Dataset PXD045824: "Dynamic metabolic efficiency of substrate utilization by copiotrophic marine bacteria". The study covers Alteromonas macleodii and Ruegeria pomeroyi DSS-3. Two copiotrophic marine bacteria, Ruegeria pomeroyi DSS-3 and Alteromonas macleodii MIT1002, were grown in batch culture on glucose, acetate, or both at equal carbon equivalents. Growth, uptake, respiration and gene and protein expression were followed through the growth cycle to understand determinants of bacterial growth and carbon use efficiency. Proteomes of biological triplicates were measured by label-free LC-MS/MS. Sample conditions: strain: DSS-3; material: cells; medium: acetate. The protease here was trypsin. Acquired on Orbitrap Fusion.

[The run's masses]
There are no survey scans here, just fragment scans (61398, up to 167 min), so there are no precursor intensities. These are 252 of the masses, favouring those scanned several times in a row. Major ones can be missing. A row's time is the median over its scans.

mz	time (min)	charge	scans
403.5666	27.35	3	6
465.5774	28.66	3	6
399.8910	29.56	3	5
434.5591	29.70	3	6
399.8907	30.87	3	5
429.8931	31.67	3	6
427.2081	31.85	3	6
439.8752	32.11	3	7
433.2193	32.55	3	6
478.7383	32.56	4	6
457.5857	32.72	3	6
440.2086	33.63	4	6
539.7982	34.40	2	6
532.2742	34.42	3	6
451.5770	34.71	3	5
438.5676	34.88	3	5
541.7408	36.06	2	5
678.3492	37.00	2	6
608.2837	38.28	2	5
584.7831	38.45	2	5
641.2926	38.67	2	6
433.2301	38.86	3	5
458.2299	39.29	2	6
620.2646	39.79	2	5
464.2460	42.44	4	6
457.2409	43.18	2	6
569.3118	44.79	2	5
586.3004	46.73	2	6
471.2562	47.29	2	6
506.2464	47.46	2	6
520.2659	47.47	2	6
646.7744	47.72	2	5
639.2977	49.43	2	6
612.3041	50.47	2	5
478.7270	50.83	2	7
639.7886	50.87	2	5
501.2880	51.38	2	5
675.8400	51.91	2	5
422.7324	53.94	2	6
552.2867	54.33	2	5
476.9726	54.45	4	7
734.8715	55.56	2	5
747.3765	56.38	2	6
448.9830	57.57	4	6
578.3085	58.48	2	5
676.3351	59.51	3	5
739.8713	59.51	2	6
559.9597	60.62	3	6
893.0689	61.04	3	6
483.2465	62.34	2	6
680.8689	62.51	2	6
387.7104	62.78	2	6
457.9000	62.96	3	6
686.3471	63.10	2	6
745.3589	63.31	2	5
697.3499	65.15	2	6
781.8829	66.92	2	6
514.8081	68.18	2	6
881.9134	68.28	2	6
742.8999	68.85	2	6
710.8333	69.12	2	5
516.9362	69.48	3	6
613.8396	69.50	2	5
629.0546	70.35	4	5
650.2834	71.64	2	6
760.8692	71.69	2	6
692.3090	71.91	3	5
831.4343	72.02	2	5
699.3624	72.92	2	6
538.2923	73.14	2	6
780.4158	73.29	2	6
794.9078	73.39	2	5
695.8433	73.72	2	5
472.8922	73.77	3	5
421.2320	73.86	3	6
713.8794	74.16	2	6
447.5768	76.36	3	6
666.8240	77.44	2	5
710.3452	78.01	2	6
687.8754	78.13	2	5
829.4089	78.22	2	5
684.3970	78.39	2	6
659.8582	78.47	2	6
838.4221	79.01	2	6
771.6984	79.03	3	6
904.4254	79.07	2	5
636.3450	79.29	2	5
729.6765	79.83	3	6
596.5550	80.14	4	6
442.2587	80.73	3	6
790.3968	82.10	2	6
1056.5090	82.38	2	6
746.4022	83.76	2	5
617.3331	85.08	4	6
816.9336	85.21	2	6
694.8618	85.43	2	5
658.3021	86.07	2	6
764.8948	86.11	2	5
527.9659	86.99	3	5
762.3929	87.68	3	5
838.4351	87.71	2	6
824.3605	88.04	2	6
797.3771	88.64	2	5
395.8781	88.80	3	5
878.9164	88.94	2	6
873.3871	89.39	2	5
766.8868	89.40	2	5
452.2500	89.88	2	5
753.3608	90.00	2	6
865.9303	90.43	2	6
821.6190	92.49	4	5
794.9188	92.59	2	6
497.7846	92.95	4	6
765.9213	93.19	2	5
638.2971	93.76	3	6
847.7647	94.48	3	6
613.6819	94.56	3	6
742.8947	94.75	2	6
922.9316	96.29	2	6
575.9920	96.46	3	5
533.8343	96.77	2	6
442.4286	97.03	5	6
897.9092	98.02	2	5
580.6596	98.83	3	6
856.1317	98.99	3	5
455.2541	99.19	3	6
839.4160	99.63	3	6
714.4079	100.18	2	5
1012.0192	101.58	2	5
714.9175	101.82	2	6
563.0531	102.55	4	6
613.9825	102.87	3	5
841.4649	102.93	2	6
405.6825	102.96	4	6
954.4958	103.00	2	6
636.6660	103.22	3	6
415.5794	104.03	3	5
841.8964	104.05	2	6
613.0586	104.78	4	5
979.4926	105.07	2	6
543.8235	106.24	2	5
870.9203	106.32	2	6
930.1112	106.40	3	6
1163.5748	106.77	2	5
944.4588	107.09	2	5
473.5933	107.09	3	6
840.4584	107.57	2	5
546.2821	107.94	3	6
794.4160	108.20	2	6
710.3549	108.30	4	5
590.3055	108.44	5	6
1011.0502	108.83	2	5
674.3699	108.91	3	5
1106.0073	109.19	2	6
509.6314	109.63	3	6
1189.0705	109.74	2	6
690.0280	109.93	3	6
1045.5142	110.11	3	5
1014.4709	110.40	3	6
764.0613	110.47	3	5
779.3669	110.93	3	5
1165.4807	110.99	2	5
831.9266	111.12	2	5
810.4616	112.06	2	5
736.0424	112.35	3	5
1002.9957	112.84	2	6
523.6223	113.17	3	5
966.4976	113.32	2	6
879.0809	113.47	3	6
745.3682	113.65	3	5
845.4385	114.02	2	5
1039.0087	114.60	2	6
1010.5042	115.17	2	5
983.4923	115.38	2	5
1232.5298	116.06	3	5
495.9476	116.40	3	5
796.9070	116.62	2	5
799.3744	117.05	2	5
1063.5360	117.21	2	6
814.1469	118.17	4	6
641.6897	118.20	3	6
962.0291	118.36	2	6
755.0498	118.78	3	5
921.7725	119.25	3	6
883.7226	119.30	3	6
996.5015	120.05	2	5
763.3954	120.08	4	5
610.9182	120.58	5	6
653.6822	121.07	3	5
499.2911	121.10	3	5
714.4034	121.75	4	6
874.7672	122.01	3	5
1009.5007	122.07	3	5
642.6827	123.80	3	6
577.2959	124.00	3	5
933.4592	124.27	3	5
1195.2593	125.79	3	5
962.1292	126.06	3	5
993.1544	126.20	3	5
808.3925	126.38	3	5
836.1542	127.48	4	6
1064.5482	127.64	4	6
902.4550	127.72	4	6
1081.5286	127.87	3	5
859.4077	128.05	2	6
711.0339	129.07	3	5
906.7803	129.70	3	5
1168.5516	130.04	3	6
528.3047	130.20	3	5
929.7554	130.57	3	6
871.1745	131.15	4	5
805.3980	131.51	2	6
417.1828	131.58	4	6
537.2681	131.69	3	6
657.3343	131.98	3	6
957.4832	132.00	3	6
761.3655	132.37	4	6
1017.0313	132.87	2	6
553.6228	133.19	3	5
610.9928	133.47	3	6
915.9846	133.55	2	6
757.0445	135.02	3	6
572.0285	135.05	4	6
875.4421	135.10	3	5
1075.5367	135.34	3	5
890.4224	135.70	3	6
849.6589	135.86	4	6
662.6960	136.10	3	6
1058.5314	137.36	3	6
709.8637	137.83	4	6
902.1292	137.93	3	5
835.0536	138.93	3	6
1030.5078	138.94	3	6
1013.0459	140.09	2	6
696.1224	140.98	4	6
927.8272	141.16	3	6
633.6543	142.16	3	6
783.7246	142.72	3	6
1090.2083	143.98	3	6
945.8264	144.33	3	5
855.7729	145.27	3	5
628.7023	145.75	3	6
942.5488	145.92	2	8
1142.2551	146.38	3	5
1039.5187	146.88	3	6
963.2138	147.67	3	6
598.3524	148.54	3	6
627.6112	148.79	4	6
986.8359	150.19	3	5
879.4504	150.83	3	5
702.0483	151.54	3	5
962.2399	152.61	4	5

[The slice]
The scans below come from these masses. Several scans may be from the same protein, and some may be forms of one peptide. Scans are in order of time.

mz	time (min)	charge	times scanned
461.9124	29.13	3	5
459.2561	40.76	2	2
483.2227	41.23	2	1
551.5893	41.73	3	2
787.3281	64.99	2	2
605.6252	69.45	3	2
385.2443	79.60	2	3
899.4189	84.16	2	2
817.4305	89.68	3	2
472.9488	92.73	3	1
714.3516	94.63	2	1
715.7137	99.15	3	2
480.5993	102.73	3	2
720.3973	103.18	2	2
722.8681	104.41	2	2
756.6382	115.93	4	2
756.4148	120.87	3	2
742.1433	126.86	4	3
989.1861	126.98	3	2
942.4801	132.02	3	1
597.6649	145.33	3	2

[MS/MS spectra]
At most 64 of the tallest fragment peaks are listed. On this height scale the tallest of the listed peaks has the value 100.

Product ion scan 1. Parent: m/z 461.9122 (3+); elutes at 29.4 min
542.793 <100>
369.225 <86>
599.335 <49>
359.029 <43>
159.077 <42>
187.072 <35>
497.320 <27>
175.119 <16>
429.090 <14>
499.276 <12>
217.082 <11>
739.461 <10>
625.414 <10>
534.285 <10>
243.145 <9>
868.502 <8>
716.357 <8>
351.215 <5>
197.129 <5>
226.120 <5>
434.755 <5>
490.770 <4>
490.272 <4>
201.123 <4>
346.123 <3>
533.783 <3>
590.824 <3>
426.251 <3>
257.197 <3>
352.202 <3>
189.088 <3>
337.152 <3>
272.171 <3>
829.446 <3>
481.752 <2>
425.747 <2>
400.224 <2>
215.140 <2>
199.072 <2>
Fragment ions: y(1) +R 175.119, y(2) +P 272.171, y(3) +P 369.225, y(4) +K 497.320, y(5) +K 625.414, y(6) +N 739.461, y(7) +E 868.502, y(7)^2 434.755, y(8)^2 +E 499.276, y(9)^2 +S 542.793, y(10)^2 +I 599.335, b(2) +GE 187.072, y(3)-18 351.215, y(3)-17 352.202, y(7)-18^2 425.747, y(8)-18^2 490.272, y(9)-18^2 533.783, y(10)-17^2 590.824, a(2) 159.077, int(SE-28) 189.088, int(SE-18) 199.072, int(IS) 201.123, int(SE) 217.082, int(NK) 243.145, int(KK) 257.197, int(SEE) 346.123, y(8)-18^2 iso1 490.770
What it could be:
1. GEISEENKKPPR (very high)
Source protein: DNA topoisomerase 1 (topA, Q5LNX4)

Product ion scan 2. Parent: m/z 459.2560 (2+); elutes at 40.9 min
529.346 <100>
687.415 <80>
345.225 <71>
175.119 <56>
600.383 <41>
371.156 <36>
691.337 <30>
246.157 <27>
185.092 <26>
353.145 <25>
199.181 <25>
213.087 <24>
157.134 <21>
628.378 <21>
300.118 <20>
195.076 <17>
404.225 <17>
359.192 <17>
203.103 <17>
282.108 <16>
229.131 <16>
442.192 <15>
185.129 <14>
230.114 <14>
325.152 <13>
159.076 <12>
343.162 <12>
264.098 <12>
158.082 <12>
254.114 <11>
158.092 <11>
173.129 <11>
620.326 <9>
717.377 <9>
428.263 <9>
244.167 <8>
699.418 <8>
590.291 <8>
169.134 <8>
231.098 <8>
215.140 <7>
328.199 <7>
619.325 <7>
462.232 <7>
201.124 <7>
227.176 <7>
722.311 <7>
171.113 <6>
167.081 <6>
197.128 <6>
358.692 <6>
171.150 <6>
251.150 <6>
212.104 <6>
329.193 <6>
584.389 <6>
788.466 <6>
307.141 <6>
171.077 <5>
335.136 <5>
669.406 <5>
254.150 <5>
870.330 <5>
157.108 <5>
Fragment ions: y(1) +R 175.119, y(2) +A 246.157, y(4) +GT 404.225, y(6) +AD 590.291, y(7) +T 691.337, b(2) +LI 227.176, y(1)-18 157.108, y(1)-17 158.092, y(2)-17 229.131, y(3)-18 329.193, a(2) 199.181
What it could be:
1. LITADGTAR (very high)
Source protein: Oxidoreductase, FAD-binding protein (SPOA0021, Q5LLJ7)

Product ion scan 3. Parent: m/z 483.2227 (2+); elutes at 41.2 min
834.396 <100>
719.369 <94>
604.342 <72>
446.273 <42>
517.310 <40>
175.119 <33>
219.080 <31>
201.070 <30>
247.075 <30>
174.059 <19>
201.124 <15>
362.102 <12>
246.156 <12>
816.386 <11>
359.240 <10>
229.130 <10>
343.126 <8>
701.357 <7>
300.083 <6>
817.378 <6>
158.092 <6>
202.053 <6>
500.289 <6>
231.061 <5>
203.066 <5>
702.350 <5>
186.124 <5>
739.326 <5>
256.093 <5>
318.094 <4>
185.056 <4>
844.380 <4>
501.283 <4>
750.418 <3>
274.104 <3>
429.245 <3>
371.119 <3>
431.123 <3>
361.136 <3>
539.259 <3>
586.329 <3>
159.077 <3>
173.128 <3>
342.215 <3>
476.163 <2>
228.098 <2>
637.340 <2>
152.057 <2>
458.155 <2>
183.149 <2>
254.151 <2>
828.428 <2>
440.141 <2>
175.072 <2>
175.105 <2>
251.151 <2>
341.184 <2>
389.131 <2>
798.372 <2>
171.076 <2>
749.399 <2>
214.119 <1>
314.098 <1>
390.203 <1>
Fragment ions: y(1) +R 175.119, y(2) +A 246.156, y(3) +I 359.240, y(4) +S 446.273, y(5) +A 517.310, y(6) +S 604.342, y(7) +D 719.369, y(8) +D 834.396, b(2) +MD 247.075, b(3) +D 362.102, y(1)-17 158.092, y(2)-17 229.130, y(3)-17 342.215, y(4)-17 429.245, y(6)-18 586.329, y(7)-18 701.357, y(8)-18 816.386, b(4)-18 431.123, a(2) 219.080, int(SA) 159.077, int(SI-28) 173.128, int(DS-28) 175.072, int(DS-18) 185.056, int(SI) 201.124, int(DS) 203.066, int(DD) 231.061, int(DSA-18) 256.093, int(DSA) 274.104, int(DDS-18) 300.083, int(DDS) 318.094, int(DSAS) 361.136, int(DDSA) 389.131
What it could be:
1. MDDSASIAR (very high)
Source protein: Pseudouridine-5'-phosphate glycosidase (psuG, Q5LRR4)

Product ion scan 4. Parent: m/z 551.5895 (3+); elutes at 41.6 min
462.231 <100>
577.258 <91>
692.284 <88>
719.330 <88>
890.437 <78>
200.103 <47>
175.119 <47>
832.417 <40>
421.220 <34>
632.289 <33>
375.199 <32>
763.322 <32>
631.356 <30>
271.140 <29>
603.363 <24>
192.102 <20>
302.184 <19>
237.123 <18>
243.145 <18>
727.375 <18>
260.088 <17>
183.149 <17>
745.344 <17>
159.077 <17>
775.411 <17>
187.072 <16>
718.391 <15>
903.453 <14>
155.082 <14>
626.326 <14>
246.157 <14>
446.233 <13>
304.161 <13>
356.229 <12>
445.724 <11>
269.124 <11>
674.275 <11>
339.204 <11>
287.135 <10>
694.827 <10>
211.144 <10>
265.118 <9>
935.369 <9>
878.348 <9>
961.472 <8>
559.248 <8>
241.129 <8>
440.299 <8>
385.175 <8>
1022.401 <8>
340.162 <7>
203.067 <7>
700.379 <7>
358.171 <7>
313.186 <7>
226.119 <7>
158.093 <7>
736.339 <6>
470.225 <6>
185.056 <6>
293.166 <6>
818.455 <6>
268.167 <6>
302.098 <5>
Fragment ions: y(1) +R 175.119, y(2) +E 304.161, y(3) +A 375.199, y(4) +S 462.231, y(5) +D 577.258, y(6) +D 692.284, y(7) +A 763.322, y(8) +D 878.348, y(9) +G 935.369, y(10) +S 1022.401, y(13)^2 +RPI 694.827, y(14)^2 +T 745.344, b(2) +YT 265.118, b(3) +R 421.220, b(5) +PI 631.356, b(6) +S 718.391, b(7) +G 775.411, b(8) +D 890.437, b(8)^2 445.724, b(9) +A 961.472, y(1)-17 158.093, y(2)-17 287.135, y(3)-17 358.171, y(5)-18 559.248, y(6)-18 674.275, y(14)-18^2 736.339, b(6)-18 700.379, a(2) 237.123, a(5) 603.363, int(SA) 159.077, int(PI-28) 183.149, int(DS-18) 185.056, int(DA) 187.072, int(DS) 203.067, int(PI) 211.144, int(SGD) 260.088, int(DAD) 302.098, int(PISGD) 470.225
What it could be:
1. YTRPISGDADDSAER (very high)
Source protein: DNA topoisomerase 1 (topA, Q5LNX4)
Another precursor seems to contribute: AGAALSGEAEAR (2+), giving b(3) 200.103, y(2) 246.157, b(4) 271.140, y(4) 446.233, y(7) 719.330, y(8) 832.417, y(9) 903.453

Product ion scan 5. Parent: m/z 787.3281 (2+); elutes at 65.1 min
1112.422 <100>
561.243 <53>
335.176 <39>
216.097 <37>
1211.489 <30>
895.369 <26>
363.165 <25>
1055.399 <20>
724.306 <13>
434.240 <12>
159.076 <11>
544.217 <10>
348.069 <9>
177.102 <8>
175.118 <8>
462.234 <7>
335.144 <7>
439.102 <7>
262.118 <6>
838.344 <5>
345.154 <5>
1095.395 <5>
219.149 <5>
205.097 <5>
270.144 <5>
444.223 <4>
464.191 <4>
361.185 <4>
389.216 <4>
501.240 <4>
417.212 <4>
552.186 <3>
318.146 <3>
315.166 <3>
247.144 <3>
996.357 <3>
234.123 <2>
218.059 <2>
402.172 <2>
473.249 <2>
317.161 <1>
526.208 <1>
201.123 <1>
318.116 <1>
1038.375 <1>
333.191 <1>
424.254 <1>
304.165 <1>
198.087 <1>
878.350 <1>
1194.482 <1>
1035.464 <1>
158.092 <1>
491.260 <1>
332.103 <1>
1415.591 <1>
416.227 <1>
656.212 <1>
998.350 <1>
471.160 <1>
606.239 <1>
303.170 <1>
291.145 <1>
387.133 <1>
Fragment ions: y(1) +R 175.118, y(3) +EC(+57.02) 464.191, y(4) +P 561.243, y(5) +Y 724.306, y(6) +N 838.344, y(7) +G 895.369, y(8) +C(+57.02) 1055.399, y(9) +G 1112.422, y(10) +V 1211.489, y(12) +GF 1415.591, b(2) +TG 159.076, b(3) +G 216.097, b(4) +F 363.165, b(5) +V 462.234, y(1)-17 158.092, y(4)-17 544.217, y(7)-17 878.350, y(8)-17 1038.375, y(9)-17 1095.395, b(3)-18 198.087, b(4)-18 345.154, b(5)-18 444.223, b(6)-18 501.240, a(5) 434.240, int(GF-28) 177.102, int(GF) 205.097, int(GC(+57.02)) 218.059, int(FV-28) 219.149, int(FV) 247.144, int(GGF) 262.118, int(GFV) 304.165, int(C(+57.02)GN) 332.103, int(GGFV) 361.185, int(PEC(+57.02)) 387.133
What it could be:
1. TGGFVGC(+57.02)GNYPEC(+57.02)R (very high)
Source protein: DNA topoisomerase 1 (topA, Q5LNX4)

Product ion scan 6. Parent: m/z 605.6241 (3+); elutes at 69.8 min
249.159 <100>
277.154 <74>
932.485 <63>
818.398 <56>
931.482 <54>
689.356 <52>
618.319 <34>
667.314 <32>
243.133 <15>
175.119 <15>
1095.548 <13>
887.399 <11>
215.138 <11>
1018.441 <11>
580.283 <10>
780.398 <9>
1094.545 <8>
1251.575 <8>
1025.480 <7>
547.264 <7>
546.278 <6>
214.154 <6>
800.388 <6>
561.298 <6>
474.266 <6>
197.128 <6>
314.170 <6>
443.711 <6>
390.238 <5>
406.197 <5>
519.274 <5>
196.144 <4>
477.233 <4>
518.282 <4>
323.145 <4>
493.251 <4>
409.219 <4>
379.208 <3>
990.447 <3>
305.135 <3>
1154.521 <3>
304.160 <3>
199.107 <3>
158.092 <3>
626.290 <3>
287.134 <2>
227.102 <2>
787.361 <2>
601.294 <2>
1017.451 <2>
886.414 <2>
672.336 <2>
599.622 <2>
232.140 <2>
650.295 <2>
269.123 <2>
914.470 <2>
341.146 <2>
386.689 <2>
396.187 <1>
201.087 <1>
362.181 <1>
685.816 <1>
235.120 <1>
Fragment ions: y(1) +R 175.119, y(2) +G 232.140, y(3) +F 379.208, y(4) +N 493.251, y(5) +S 580.283, y(6) +S 667.314, y(7) +I 780.398, y(10) +GGM 1025.480, y(11) +E 1154.521, y(12) +P 1251.575, y(12)^2 626.290, y(15)^2 +GQH 787.361, y(1)-17 158.092, y(3)-17 362.181, y(13)-18^2 685.816, b(4)-18 409.219, b(5)-18 546.278, b(5)-17 547.264, b(7)-18^2 386.689, b(9)-18 886.414, b(9)-17 887.399, b(9)-18^2 443.711, b(10)-18 1017.451, b(10)-17 1018.441, a(2) 214.154, parent-18^3 599.622, int(GQH) 323.145, int(PEGG) 341.146
What it could be:
1. QIGQHPEGGMISSNFGR (very high)
Source protein: DNA topoisomerase 1 (topA, Q5LNX4)
Another precursor seems to contribute: IYIEAGSGIER (2+), giving b(2) 277.154, y(2) 304.160, b(3) 390.238, y(4) 474.266, y(5) 561.298, y(6) 618.319, y(7) 689.356, y(8) 818.398, y(9) 931.482, y(10) 1094.545

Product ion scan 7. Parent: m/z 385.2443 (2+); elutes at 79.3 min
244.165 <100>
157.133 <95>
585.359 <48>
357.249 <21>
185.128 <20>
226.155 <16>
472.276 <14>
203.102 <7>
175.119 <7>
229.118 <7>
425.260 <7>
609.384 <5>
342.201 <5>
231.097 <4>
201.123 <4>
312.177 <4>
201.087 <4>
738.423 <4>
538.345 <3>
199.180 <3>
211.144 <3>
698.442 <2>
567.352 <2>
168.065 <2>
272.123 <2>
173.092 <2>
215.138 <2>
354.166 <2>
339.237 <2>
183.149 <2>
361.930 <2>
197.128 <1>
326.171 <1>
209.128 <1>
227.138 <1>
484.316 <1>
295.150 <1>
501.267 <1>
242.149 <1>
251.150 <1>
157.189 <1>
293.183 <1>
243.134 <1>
Fragment ions: y(2) +PK 244.165, y(3) +L 357.249, y(4) +D 472.276, y(5) +L 585.359, y(5)^2 293.183, y(6) +I 698.442, b(2) +AI 185.128, y(2)-18 226.155, y(2)-17 227.138, y(3)-18 339.237, y(5)-18 567.352, a(2) 157.133, int(LP-28) 183.149, int(LD-28) 201.123, int(LP) 211.144, int(LD) 229.118, int(DLP) 326.171, int(ILD) 342.201
What it could be:
1. AILDLPK (very high)
Source protein: Pseudouridine-5'-phosphate glycosidase (psuG, Q5LRR4)

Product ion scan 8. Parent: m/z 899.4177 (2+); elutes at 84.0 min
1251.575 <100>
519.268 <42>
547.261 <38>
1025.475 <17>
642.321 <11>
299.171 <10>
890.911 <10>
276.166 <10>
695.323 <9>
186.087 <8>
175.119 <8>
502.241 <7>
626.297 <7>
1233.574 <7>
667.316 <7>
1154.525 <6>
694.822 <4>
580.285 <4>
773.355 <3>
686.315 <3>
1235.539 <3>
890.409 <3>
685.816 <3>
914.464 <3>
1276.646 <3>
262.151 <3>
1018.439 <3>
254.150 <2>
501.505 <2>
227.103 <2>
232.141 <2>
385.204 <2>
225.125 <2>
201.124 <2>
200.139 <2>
Relative to scan 6, this peptide measures about 17.03 Da lighter. Recurring here: scan 6's y(1), y(2), y(5), y(6), y(10), y(11), y(12) and y(12)^2.
Fragment ions: y(1) +R 175.119, y(2) +G 232.141, y(5) +SNF 580.285, y(6) +S 667.316, y(10) 1025.475, y(11) +E 1154.525, y(12) +P 1251.575, y(12)^2 626.297, y(13)^2 +H 694.822, b(2) +(-17.03)-QI 225.125, b(5) +GQH 547.261, b(7) +PE 773.355, b(10) +GGM 1018.439, y(12)-18 1233.574, y(13)-18^2 685.816, y(13)-17^2 686.315, a(3) 254.150, a(5) 519.268, parent-18^2 890.409, parent-17^2 890.911, int(GQ) 186.087, int(IS) 201.124, int(PE) 227.103, int(IGQ) 299.171
What it could be:
1. (-17.03)-QIGQHPEGGMISSNFGR (very high)
Source protein: DNA topoisomerase 1 (topA, Q5LNX4)

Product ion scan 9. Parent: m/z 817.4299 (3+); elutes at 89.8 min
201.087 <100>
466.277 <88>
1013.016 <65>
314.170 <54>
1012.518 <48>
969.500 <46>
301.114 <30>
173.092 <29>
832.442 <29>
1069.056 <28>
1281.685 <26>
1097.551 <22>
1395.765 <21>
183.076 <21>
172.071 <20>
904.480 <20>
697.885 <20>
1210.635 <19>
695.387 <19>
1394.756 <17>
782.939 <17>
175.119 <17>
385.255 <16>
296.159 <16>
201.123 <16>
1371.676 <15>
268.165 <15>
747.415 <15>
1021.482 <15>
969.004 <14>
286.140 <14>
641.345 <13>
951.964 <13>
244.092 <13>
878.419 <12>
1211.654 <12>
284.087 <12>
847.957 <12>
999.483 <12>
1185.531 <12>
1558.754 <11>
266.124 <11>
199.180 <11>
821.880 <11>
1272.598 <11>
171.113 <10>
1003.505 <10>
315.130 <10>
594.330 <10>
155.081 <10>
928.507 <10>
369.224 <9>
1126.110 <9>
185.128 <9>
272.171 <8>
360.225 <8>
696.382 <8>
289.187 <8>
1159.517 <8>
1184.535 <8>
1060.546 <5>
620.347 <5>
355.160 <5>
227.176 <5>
Fragment ions: y(1) +R 175.119, y(2) +P 272.171, y(3) +P 369.224, y(4) +P 466.277, y(5) +Q 594.330, y(6) +T 695.387, y(7) +H 832.442, y(8) +H 969.500, y(9) +Q 1097.551, y(10) +L 1210.635, y(11) +A 1281.685, y(11)^2 641.345, y(12) +L 1394.756, y(12)^2 697.885, y(13)^2 +V 747.415, y(14)^2 +A 782.939, y(16)^2 +NE 904.480, y(17)^2 +E 969.004, y(18)^2 +S 1012.518, y(19)^2 +L 1069.056, b(2) +EA 201.087, b(3) +I 314.170, y(18)-18^2 1003.505, y(19)-17^2 1060.546, b(2)-18 183.076, b(3)-18 296.159, a(2) 173.092, int(AV) 171.113, int(AI) 185.128, int(IL-28) 199.180, int(LS) 201.123, int(IL) 227.176, int(EN) 244.092, int(QH) 266.124, int(NEA) 315.130, y(18)^2 iso1 1013.016, y(12) iso1 1395.765
What it could be:
1. EAILSENEAVLALQHHTQPPPR (very high)
Source protein: DNA topoisomerase 1 (topA, Q5LNX4)
Another precursor seems to contribute: GNEVM(+15.99)FLC(+57.02)ATDEHGTPAELAAAK (3+), giving b(2) 172.071, y(3) 289.187, b(3) 301.114, y(4) 360.225, y(10) 928.507

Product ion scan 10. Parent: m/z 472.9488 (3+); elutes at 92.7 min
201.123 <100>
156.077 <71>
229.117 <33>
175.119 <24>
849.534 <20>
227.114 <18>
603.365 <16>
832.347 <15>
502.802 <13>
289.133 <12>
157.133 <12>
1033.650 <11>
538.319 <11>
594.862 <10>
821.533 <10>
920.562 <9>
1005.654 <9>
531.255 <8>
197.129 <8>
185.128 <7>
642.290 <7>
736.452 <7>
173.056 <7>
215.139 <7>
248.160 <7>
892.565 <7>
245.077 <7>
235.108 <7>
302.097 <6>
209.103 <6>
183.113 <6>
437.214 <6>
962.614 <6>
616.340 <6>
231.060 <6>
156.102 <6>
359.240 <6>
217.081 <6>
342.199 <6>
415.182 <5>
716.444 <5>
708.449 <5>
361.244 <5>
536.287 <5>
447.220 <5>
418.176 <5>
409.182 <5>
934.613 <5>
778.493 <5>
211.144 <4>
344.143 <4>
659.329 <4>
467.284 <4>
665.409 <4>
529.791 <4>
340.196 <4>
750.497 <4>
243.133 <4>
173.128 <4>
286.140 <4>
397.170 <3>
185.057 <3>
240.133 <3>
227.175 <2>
Fragment ions: no assignments
What it could be: no peptide assigned

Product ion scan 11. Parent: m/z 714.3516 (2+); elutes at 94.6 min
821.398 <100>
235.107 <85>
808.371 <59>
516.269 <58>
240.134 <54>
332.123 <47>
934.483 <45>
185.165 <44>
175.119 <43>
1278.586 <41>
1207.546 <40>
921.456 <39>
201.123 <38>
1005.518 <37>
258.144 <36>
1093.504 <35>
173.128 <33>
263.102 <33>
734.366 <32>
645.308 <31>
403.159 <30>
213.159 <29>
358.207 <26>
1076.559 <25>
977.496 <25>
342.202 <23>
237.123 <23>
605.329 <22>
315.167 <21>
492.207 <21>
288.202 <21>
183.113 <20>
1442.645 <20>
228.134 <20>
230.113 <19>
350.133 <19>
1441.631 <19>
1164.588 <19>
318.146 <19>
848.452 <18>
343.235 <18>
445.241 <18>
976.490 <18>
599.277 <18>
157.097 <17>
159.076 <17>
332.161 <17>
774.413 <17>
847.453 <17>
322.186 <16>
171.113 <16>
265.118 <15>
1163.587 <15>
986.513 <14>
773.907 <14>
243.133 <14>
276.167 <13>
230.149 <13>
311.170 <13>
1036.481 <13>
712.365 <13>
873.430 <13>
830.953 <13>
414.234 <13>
Fragment ions: y(1) +R 175.119, y(2) +L 288.202, y(5) +TSE 605.329, y(6) +E 734.366, y(7) +S 821.398, y(8) +I 934.483, y(9) +A 1005.518, y(10) +A 1076.559, y(11) +S 1163.587, b(2) +DF 263.102, b(3) +S 350.133, b(5) +AA 492.207, b(3)-18 332.123, b(4)-18 403.159, a(2) 235.107, int(SAA) 230.113, y(11) iso1 1164.588
What it could be:
1. DFSAAISETSELR selected as M+2 (very high)
Source protein: DNA topoisomerase 1 (topA, Q5LNX4)

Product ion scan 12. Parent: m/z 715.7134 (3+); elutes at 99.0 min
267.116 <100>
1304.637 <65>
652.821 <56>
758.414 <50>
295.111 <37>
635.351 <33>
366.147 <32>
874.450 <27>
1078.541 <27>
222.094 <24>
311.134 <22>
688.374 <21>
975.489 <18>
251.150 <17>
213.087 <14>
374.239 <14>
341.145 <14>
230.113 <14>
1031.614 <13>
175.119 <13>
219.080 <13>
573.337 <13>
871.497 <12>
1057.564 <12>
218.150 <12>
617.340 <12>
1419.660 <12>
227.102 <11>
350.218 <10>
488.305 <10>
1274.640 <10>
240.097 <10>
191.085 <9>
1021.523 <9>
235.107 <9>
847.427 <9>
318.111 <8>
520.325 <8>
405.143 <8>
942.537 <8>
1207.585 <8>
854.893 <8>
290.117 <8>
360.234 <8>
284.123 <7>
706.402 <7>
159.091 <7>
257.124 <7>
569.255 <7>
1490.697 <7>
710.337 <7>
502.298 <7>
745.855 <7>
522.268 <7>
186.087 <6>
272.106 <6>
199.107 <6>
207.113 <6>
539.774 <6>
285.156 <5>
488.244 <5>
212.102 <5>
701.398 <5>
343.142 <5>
Fragment ions: y(2) +AK 218.150, y(4) +GV 374.239, y(5) +Q 502.298, y(6) +A 573.337, y(7) +Q 701.398, y(8) +G 758.414, y(9) +L 871.497, y(10) +A 942.537, y(11) +D 1057.564, b(2) +LH 251.150, b(3) +V 350.218, b(5) +GL 520.325, b(6) +D 635.351, b(8) +PD 847.427, b(9) +Q 975.489, b(9)^2 488.244, b(12) +LDA 1274.640, b(6)-18 617.340, int(GQA) 257.124, int(QGV) 285.156, int(PDQ) 341.145, int(PDQLD) 569.255
What it could be:
1. LHVGLDPDQLDALGQAQGVAK (very high)
Source protein: Pseudouridine-5'-phosphate glycosidase (psuG, Q5LRR4)
Another precursor seems to contribute: MYAASMADPEGFWAEQGKR (3+), giving y(1) 175.119, b(2) 295.111, y(3) 360.234, b(3) 366.147, y(6) 688.374, y(7) 874.450, y(8) 1021.523, y(9) 1078.541, y(10) 1207.585, y(11) 1304.637, y(12) 1419.660, y(13) 1490.697

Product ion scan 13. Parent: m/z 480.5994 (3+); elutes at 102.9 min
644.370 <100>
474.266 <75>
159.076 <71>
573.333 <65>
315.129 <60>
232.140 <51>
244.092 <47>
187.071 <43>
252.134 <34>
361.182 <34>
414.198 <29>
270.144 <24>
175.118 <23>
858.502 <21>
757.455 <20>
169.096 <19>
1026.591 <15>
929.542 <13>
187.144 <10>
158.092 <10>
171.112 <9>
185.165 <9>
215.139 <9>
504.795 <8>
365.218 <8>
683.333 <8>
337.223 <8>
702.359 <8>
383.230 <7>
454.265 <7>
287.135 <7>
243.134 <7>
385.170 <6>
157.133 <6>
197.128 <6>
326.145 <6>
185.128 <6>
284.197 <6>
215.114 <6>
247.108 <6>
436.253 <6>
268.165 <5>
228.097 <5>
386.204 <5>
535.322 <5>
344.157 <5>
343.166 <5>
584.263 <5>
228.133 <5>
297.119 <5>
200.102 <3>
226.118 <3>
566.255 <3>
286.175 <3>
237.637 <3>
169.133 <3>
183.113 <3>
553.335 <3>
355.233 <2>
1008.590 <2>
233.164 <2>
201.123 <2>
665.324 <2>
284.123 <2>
Fragment ions: y(1) +R 175.118, y(2) +G 232.140, y(3) +E 361.182, y(4) +I 474.266, y(4)^2 237.637, y(5) +V 573.333, y(6) +A 644.370, y(7) +I 757.455, y(8) +T 858.502, y(9) +A 929.542, y(10) +P 1026.591, b(2) +DA 187.071, b(3) +G 244.092, b(4) +A 315.129, b(5) +V 414.198, b(8) +PAT 683.333, y(1)-17 158.092, y(2)-17 215.114, y(3)-17 344.157, y(10)-18 1008.590, y(10)-18^2 504.795, b(4)-18 297.119, b(8)-18 665.324, a(2) 159.076, a(4) 287.135, a(5) 386.204, int(IA-28) 157.133, int(PA) 169.096, int(VP-28) 169.133, int(AV) 171.112, int(IA) 185.128, int(TI-28) 187.144, int(VP) 197.128, int(AGA) 200.102, int(TI) 215.139, int(GAV) 228.133, int(IE) 243.134, int(PAT-18) 252.134, int(AVP) 268.165, int(PAT) 270.144, int(IAV) 284.197, int(ATI) 286.175, int(PATI) 383.230, int(PATIA) 454.265, int(PATIAV) 553.335
What it could be:
1. DAGAVPATIAVIEGR (very high)
Source protein: Pseudouridine-5'-phosphate glycosidase (psuG, Q5LRR4)

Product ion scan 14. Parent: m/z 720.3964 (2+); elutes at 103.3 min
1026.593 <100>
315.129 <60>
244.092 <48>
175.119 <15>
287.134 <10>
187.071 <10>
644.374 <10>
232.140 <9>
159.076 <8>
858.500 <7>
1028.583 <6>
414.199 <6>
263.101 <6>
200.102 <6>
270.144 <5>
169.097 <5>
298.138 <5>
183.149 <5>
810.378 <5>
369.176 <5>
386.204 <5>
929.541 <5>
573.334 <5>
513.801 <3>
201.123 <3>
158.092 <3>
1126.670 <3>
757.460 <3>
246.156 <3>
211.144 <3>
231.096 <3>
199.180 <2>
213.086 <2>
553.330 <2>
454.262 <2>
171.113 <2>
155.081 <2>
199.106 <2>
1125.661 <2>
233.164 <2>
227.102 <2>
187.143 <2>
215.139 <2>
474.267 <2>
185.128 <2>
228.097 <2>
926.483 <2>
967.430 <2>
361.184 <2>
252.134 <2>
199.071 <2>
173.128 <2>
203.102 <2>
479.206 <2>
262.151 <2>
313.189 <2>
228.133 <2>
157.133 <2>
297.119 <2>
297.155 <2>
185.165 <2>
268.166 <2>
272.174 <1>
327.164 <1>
The same neutral mass as scan 13, in a different charge state and at about the same time. Shared peaks include that scan's y(3), y(4), y(5), y(6), y(7), y(8), y(9) and y(10).
Fragment ions: y(1) +R 175.119, y(2) +G 232.140, y(3) +E 361.184, y(4) +I 474.267, y(5) +V 573.334, y(6) +A 644.374, y(7) +I 757.460, y(8) +T 858.500, y(9) +A 929.541, y(10) +P 1026.593, y(10)^2 513.801, y(11) +V 1125.661, b(2) +DA 187.071, b(3) +G 244.092, b(4) +A 315.129, b(5) +V 414.199, y(1)-17 158.092, b(4)-18 297.119, a(2) 159.076, a(4) 287.134, a(5) 386.204, int(IA-28) 157.133, int(PA) 169.097, int(AV) 171.113, int(IA) 185.128, int(TI-28) 187.143, int(AGA) 200.102, int(TI) 215.139, int(GAV) 228.133, int(PAT-18) 252.134, int(AVP) 268.166, int(PAT) 270.144, int(PATIA) 454.262, int(PATIAV) 553.330, y(11) iso1 1126.670
What it could be:
1. DAGAVPATIAVIEGR (very high)
Source protein: Pseudouridine-5'-phosphate glycosidase (psuG, Q5LRR4)

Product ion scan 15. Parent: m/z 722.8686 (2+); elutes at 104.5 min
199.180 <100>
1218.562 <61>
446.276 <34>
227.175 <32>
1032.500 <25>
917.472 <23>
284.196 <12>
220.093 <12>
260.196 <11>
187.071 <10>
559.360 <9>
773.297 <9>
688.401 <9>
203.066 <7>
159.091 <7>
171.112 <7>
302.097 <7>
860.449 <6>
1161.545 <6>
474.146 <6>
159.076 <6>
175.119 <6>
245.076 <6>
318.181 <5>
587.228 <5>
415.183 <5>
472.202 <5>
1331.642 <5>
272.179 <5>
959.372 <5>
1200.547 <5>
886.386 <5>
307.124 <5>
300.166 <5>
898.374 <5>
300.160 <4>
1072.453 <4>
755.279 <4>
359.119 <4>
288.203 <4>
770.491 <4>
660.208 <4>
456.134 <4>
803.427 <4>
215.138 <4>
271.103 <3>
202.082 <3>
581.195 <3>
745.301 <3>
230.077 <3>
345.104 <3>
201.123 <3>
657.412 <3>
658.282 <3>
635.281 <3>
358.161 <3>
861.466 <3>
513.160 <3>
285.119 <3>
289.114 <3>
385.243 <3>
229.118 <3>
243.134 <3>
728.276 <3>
Fragment ions: y(2) +LK 260.196, y(3) +W 446.276, y(4) +I 559.360, y(5) +E 688.401, y(6) +D 803.427, y(7) +G 860.449, y(8) +G 917.472, y(9) +D 1032.500, y(10) +E 1161.545, y(11) +G 1218.562, y(12) +L 1331.642, b(2) +LL 227.175, b(3) +G 284.196, y(11)-18 1200.547, a(2) 199.180, int(GE-28) 159.076, int(LG) 171.112, int(GE) 187.071, int(EI-28) 215.138, int(DGG) 230.077, int(EI) 243.134, int(ED) 245.076, int(GED) 302.097, int(DGGD) 345.104, int(DEI) 358.161, int(GEDG) 359.119, int(LGED) 415.183, W immonium 159.091
What it could be:
1. LLGEDGGDEIWLK (very high)
Source protein: DNA topoisomerase 1 (topA, Q5LNX4)

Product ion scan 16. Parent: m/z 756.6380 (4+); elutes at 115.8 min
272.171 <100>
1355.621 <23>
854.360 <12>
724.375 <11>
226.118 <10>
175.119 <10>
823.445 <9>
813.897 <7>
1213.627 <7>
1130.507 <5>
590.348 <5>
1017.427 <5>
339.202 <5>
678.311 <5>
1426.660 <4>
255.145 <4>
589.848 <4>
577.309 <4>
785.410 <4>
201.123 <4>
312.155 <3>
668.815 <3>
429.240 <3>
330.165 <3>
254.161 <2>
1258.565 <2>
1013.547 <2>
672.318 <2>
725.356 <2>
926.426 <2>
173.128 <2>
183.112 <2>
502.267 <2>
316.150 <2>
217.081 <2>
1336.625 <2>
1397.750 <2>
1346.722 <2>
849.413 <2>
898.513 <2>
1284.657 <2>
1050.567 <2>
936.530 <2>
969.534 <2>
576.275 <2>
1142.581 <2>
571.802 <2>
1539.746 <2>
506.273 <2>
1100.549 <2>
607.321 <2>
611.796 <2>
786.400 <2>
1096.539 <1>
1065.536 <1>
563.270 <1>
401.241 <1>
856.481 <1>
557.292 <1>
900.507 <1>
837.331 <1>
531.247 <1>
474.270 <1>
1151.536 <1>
Fragment ions: y(1) +R 175.119, y(2) +P 272.171, y(5) +GSD 531.247, y(10)^2 563.270, y(14)^2 813.897, y(15)^2 +A 849.413, b(2) +IS 201.123, b(3) +E 330.165, b(8) 898.513, b(9) +D 1013.547, b(10) +E 1142.581, b(10)^2 571.802, b(11) +A 1213.627, b(11)^2 607.321, b(13) +LA 1397.750, y(2)-18 254.161, y(2)-17 255.145, b(2)-18 183.112, b(3)-18 312.155, a(2) 173.128, int(SE) 217.081, int(PQ) 226.118, int(SEV) 316.150, int(PQL) 339.202, int(PQLY) 502.267
What it could be:
1. ISEVLDKLDEALAPQLYPPREDGSDPR (very high)
Source protein: DNA topoisomerase 1 (topA, Q5LNX4)

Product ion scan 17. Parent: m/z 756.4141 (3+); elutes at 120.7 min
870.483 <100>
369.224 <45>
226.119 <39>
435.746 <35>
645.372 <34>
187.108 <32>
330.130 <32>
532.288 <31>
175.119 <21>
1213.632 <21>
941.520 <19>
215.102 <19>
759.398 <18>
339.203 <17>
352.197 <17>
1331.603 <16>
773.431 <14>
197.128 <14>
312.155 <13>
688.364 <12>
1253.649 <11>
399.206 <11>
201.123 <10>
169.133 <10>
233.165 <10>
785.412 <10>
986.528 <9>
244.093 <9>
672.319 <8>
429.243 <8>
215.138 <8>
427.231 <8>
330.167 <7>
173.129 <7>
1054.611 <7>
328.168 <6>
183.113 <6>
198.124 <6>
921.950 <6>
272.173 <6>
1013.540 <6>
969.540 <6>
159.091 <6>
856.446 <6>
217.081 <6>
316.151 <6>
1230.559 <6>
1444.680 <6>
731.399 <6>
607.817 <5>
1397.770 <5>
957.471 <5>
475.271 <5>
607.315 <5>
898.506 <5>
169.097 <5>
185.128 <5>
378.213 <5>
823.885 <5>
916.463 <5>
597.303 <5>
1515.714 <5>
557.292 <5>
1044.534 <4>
Relative to scan 16, the neutral mass is about 756.30 Da lighter. The peaks in common include that scan's b(2), b(3), b(11), b(11)^2, y(1) and y(2). Shifted by that mass, divided by the ion's charge: that scan's y(14)^2 to 435.746 (y(7)^2 here).
Fragment ions: y(1) +R 175.119, y(2) +P 272.173, y(3) +P 369.224, y(4) +Y 532.288, y(5) +L 645.372, y(6) +Q 773.431, y(7) +P 870.483, y(7)^2 435.746, y(8) +A 941.520, y(9) +L 1054.611, y(17)^2 969.540, b(2) +IS 201.123, b(3) +E 330.167, b(11) 1213.632, b(11)^2 607.315, y(3)-17 352.197, y(7)-17^2 427.231, b(2)-18 183.113, b(3)-18 312.155, a(2) 173.129, int(AP) 169.097, int(AL) 185.128, int(PQ-28) 198.124, int(SE) 217.081, int(PQ) 226.119, int(SEV) 316.151, int(PQL) 339.203, b(11)^2 iso1 607.817
What it could be:
1. ISEVLDKLDEALAPQLYPPR (very high)
Source protein: DNA topoisomerase 1 (topA, Q5LNX4)

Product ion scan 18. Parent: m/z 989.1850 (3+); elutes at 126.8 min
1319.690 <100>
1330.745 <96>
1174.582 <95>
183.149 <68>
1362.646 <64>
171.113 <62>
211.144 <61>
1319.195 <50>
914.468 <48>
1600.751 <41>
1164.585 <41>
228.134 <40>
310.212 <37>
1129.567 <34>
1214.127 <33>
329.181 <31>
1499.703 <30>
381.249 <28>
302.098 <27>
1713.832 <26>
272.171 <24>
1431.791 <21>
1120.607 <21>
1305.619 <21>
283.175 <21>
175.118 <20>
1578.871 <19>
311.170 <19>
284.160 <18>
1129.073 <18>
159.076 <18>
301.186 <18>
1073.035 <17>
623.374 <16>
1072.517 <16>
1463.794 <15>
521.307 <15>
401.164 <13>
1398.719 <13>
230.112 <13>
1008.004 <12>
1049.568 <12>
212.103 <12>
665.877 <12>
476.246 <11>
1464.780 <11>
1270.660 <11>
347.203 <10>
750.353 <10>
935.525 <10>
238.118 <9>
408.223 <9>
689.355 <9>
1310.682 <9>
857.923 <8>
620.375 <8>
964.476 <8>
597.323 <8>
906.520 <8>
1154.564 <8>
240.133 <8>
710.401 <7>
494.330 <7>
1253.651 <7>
Fragment ions: y(1) +R 175.118, y(3) +TA 347.203, y(4) +E 476.246, y(6) +NV 689.355, y(8) +PQ 914.468, y(10) +PY 1174.582, y(11) +M 1305.619, y(12) +G 1362.646, y(13) +H 1499.703, y(13)^2 750.353, y(14) +T 1600.751, y(15) +I 1713.832, y(18)^2 +STI 1008.004, y(19)^2 +E 1072.517, y(20)^2 +L 1129.073, y(21)^2 +A 1164.585, y(22)^2 +V 1214.127, y(23)^2 +I 1270.660, y(24)^2 +P 1319.195, b(2) +VA 171.113, b(3) +G 228.134, b(4) +T 329.181, y(4)-17^2 230.112, y(24)-17^2 1310.682, b(4)-18 311.170, b(5)-18 408.223, b(6)-18 521.307, b(7)-18 620.375, a(4) 301.186, int(GT) 159.076, int(PI-28) 183.149, int(PI) 211.144, int(PIV) 310.212, int(PIVA) 381.249, int(PIVAL) 494.330, int(PIVALE) 623.374, y(20)^2 iso1 1129.567, y(24)^2 iso1 1319.690
What it could be:
1. VAGTPIVALESTIITHGMPYPQNVETAR (very high)
Source protein: Pseudouridine-5'-phosphate glycosidase (psuG, Q5LRR4)
Another precursor seems to contribute: DGEVFTPIANGTFLAGITR (2+), giving b(3) 302.098, b(4) 401.164, y(9) 935.525, y(10) 1049.568, y(11) 1120.607, y(13) 1330.745, y(14) 1431.791, y(15) 1578.871

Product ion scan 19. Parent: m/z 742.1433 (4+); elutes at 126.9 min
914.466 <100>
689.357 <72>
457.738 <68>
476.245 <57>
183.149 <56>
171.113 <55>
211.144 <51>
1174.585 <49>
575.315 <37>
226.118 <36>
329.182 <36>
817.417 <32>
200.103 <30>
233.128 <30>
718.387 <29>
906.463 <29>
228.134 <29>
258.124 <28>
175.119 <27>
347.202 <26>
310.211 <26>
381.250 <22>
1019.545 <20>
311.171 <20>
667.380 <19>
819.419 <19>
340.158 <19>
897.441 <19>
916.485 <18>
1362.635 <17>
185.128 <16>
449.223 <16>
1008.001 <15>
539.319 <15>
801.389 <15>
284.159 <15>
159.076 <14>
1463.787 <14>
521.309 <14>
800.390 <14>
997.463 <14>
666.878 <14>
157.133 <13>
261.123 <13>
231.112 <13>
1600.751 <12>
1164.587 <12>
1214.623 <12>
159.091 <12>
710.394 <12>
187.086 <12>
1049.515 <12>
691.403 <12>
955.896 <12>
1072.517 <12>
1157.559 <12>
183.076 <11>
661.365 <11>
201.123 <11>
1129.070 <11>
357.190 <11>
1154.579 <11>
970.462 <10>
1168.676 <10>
The same neutral mass as scan 18, at another charge and at about the same time. The peaks in common include scan 18's y(8), y(10), y(12), y(14), y(18)^2, y(19)^2, y(20)^2 and y(21)^2.
Fragment ions: y(1) +R 175.119, y(3) +TA 347.202, y(4) +E 476.245, y(5) +V 575.315, y(6) +N 689.357, y(7) +Q 817.417, y(8) +P 914.466, y(8)^2 457.738, y(10) +PY 1174.585, y(12) +GM 1362.635, y(14) +TH 1600.751, y(18)^2 1008.001, y(19)^2 +E 1072.517, y(20)^2 +L 1129.070, y(21)^2 +A 1164.587, b(2) +VA 171.113, b(3) +G 228.134, b(4) +T 329.182, b(6) +PI 539.319, y(7)-17 800.390, y(8)-17 897.441, y(8)-17^2 449.223, y(10)-17 1157.559, b(4)-18 311.171, b(6)-18 521.309, int(AL-28) 157.133, int(GT) 159.076, int(PI-28) 183.149, int(AL) 185.128, int(PI) 211.144, int(PQ) 226.118, int(PY-28) 233.128, int(PY) 261.123, int(PIV) 310.211, int(PIVA) 381.250
What it could be:
1. VAGTPIVALESTIITHGMPYPQNVETAR (very high)
Source protein: Pseudouridine-5'-phosphate glycosidase (psuG, Q5LRR4)

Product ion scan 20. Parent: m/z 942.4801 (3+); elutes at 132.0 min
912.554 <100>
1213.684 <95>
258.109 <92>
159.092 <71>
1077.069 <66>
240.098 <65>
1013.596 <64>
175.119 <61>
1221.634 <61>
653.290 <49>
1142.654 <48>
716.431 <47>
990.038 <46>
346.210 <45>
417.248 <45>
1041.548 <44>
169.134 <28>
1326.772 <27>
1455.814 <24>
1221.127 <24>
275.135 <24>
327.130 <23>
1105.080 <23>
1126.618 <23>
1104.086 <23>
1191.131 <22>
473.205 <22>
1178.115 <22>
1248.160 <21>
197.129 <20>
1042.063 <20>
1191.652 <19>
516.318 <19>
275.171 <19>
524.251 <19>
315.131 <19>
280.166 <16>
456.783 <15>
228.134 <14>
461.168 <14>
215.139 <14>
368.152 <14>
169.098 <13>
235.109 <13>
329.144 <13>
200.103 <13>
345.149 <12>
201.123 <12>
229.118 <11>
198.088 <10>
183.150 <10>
Fragment ions: y(3) +GAK 275.171, y(4) +A 346.210, y(5) +A 417.248, y(6) +V 516.318, y(8) +TV 716.431, y(10) +PV 912.554, y(10)^2 456.783, y(11) +T 1013.596, b(3) +GAE 258.109, b(5) +QS 473.205, y(2)-17 201.123, b(3)-18 240.098, b(4)-18 368.152, int(AAG) 200.103
What it could be:
1. GAEQSFDISADLHELAQTPVTVVAAGAK (high)
Source protein: a variant or close relative of Pseudouridine-5'-phosphate glycosidase (psuG, Q5LRR4)

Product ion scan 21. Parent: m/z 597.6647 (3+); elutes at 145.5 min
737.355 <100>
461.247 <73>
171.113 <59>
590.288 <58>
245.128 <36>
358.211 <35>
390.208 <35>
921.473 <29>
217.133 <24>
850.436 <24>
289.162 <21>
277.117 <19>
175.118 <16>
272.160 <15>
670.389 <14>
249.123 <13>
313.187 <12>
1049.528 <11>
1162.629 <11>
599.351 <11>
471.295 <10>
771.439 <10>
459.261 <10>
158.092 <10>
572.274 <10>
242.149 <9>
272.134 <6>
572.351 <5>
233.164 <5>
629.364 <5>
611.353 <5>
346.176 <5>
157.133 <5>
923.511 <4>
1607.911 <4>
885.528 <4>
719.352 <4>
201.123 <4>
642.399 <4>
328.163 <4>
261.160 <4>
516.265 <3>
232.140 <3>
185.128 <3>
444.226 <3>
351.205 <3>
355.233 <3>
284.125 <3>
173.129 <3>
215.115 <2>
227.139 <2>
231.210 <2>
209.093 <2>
Fragment ions: y(1) +R 175.118, y(2) +G 232.140, y(3) +G 289.162, y(4) +T 390.208, y(5) +A 461.247, y(6) +E 590.288, y(7) +F 737.355, y(8) +I 850.436, y(9) +A 921.473, y(10) +Q 1049.528, y(11) +L 1162.629, b(2) +AV 171.113, b(3) +T 272.160, b(6) +PFL 629.364, y(1)-17 158.092, y(2)-17 215.115, y(3)-17 272.134, y(6)-18 572.274, y(7)-18 719.352, y(10)-18^2 516.265, b(4)-18 351.205, b(6)-18 611.353, int(AI-28) 157.133, int(VT-28) 173.129, int(AI) 185.128, int(VT) 201.123, int(PF-28) 217.133, int(FL-28) 233.164, int(LQ) 242.149, int(PF) 245.128, int(FE-28) 249.123, int(FL) 261.160, int(FE) 277.117, int(LQA) 313.187, int(TPF-18) 328.163, int(TPF) 346.176, int(LLQ) 355.233, int(PFL) 358.211, int(TPFL) 459.261, int(PFLL) 471.295, int(PFLLQ) 599.351, int(PFLLQA) 670.389
What it could be:
1. AVTPFLLQAIFEATGGR (very high)
Source protein: Pseudouridine-5'-phosphate glycosidase (psuG, Q5LRR4)

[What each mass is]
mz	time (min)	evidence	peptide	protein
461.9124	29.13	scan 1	GEISEENKKPPR	topA
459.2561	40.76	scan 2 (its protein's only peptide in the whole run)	LITADGTAR	Oxidoreductase, FAD-binding protein (Q5LLJ7) (rests on one peptide)
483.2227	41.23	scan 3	MDDSASIAR	psuG
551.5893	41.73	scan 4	YTRPISGDADDSAER	topA
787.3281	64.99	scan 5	TGGFVGC(+57.02)GNYPEC(+57.02)R	topA
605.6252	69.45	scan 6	QIGQHPEGGMISSNFGR	topA
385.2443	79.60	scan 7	AILDLPK	psuG
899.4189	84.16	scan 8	(-17.03)-QIGQHPEGGMISSNFGR	topA
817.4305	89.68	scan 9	EAILSENEAVLALQHHTQPPPR	topA
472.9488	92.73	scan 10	unassigned	-
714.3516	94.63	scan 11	DFSAAISETSELR selected as M+2	topA
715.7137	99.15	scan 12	LHVGLDPDQLDALGQAQGVAK	psuG
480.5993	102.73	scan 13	DAGAVPATIAVIEGR	psuG
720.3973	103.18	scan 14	DAGAVPATIAVIEGR	psuG
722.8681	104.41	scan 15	LLGEDGGDEIWLK	topA
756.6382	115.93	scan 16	ISEVLDKLDEALAPQLYPPREDGSDPR	topA
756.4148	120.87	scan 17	ISEVLDKLDEALAPQLYPPR	topA
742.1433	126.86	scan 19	VAGTPIVALESTIITHGMPYPQNVETAR	psuG
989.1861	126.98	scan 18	VAGTPIVALESTIITHGMPYPQNVETAR	psuG
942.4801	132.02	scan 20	GAEQSFDISADLHELAQTPVTVVAAGAK	a variant or close relative of psuG
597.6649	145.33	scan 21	AVTPFLLQAIFEATGGR	psuG

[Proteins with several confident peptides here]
- Scans 1, 4, 5, 6, 8, 9, 11, 15, 16 and 17: 9 peptides of DNA topoisomerase 1 (topA, Q5LNX4). These scans cover residues 471-492, 586-625, 642-683, 694-705 and 731-747 of its 880 residues.
- Scans 3, 7, 12, 13, 14, 18, 19, 20 and 21: 7 peptides of Pseudouridine-5'-phosphate glycosidase (psuG, Q5LRR4) or of its close relatives.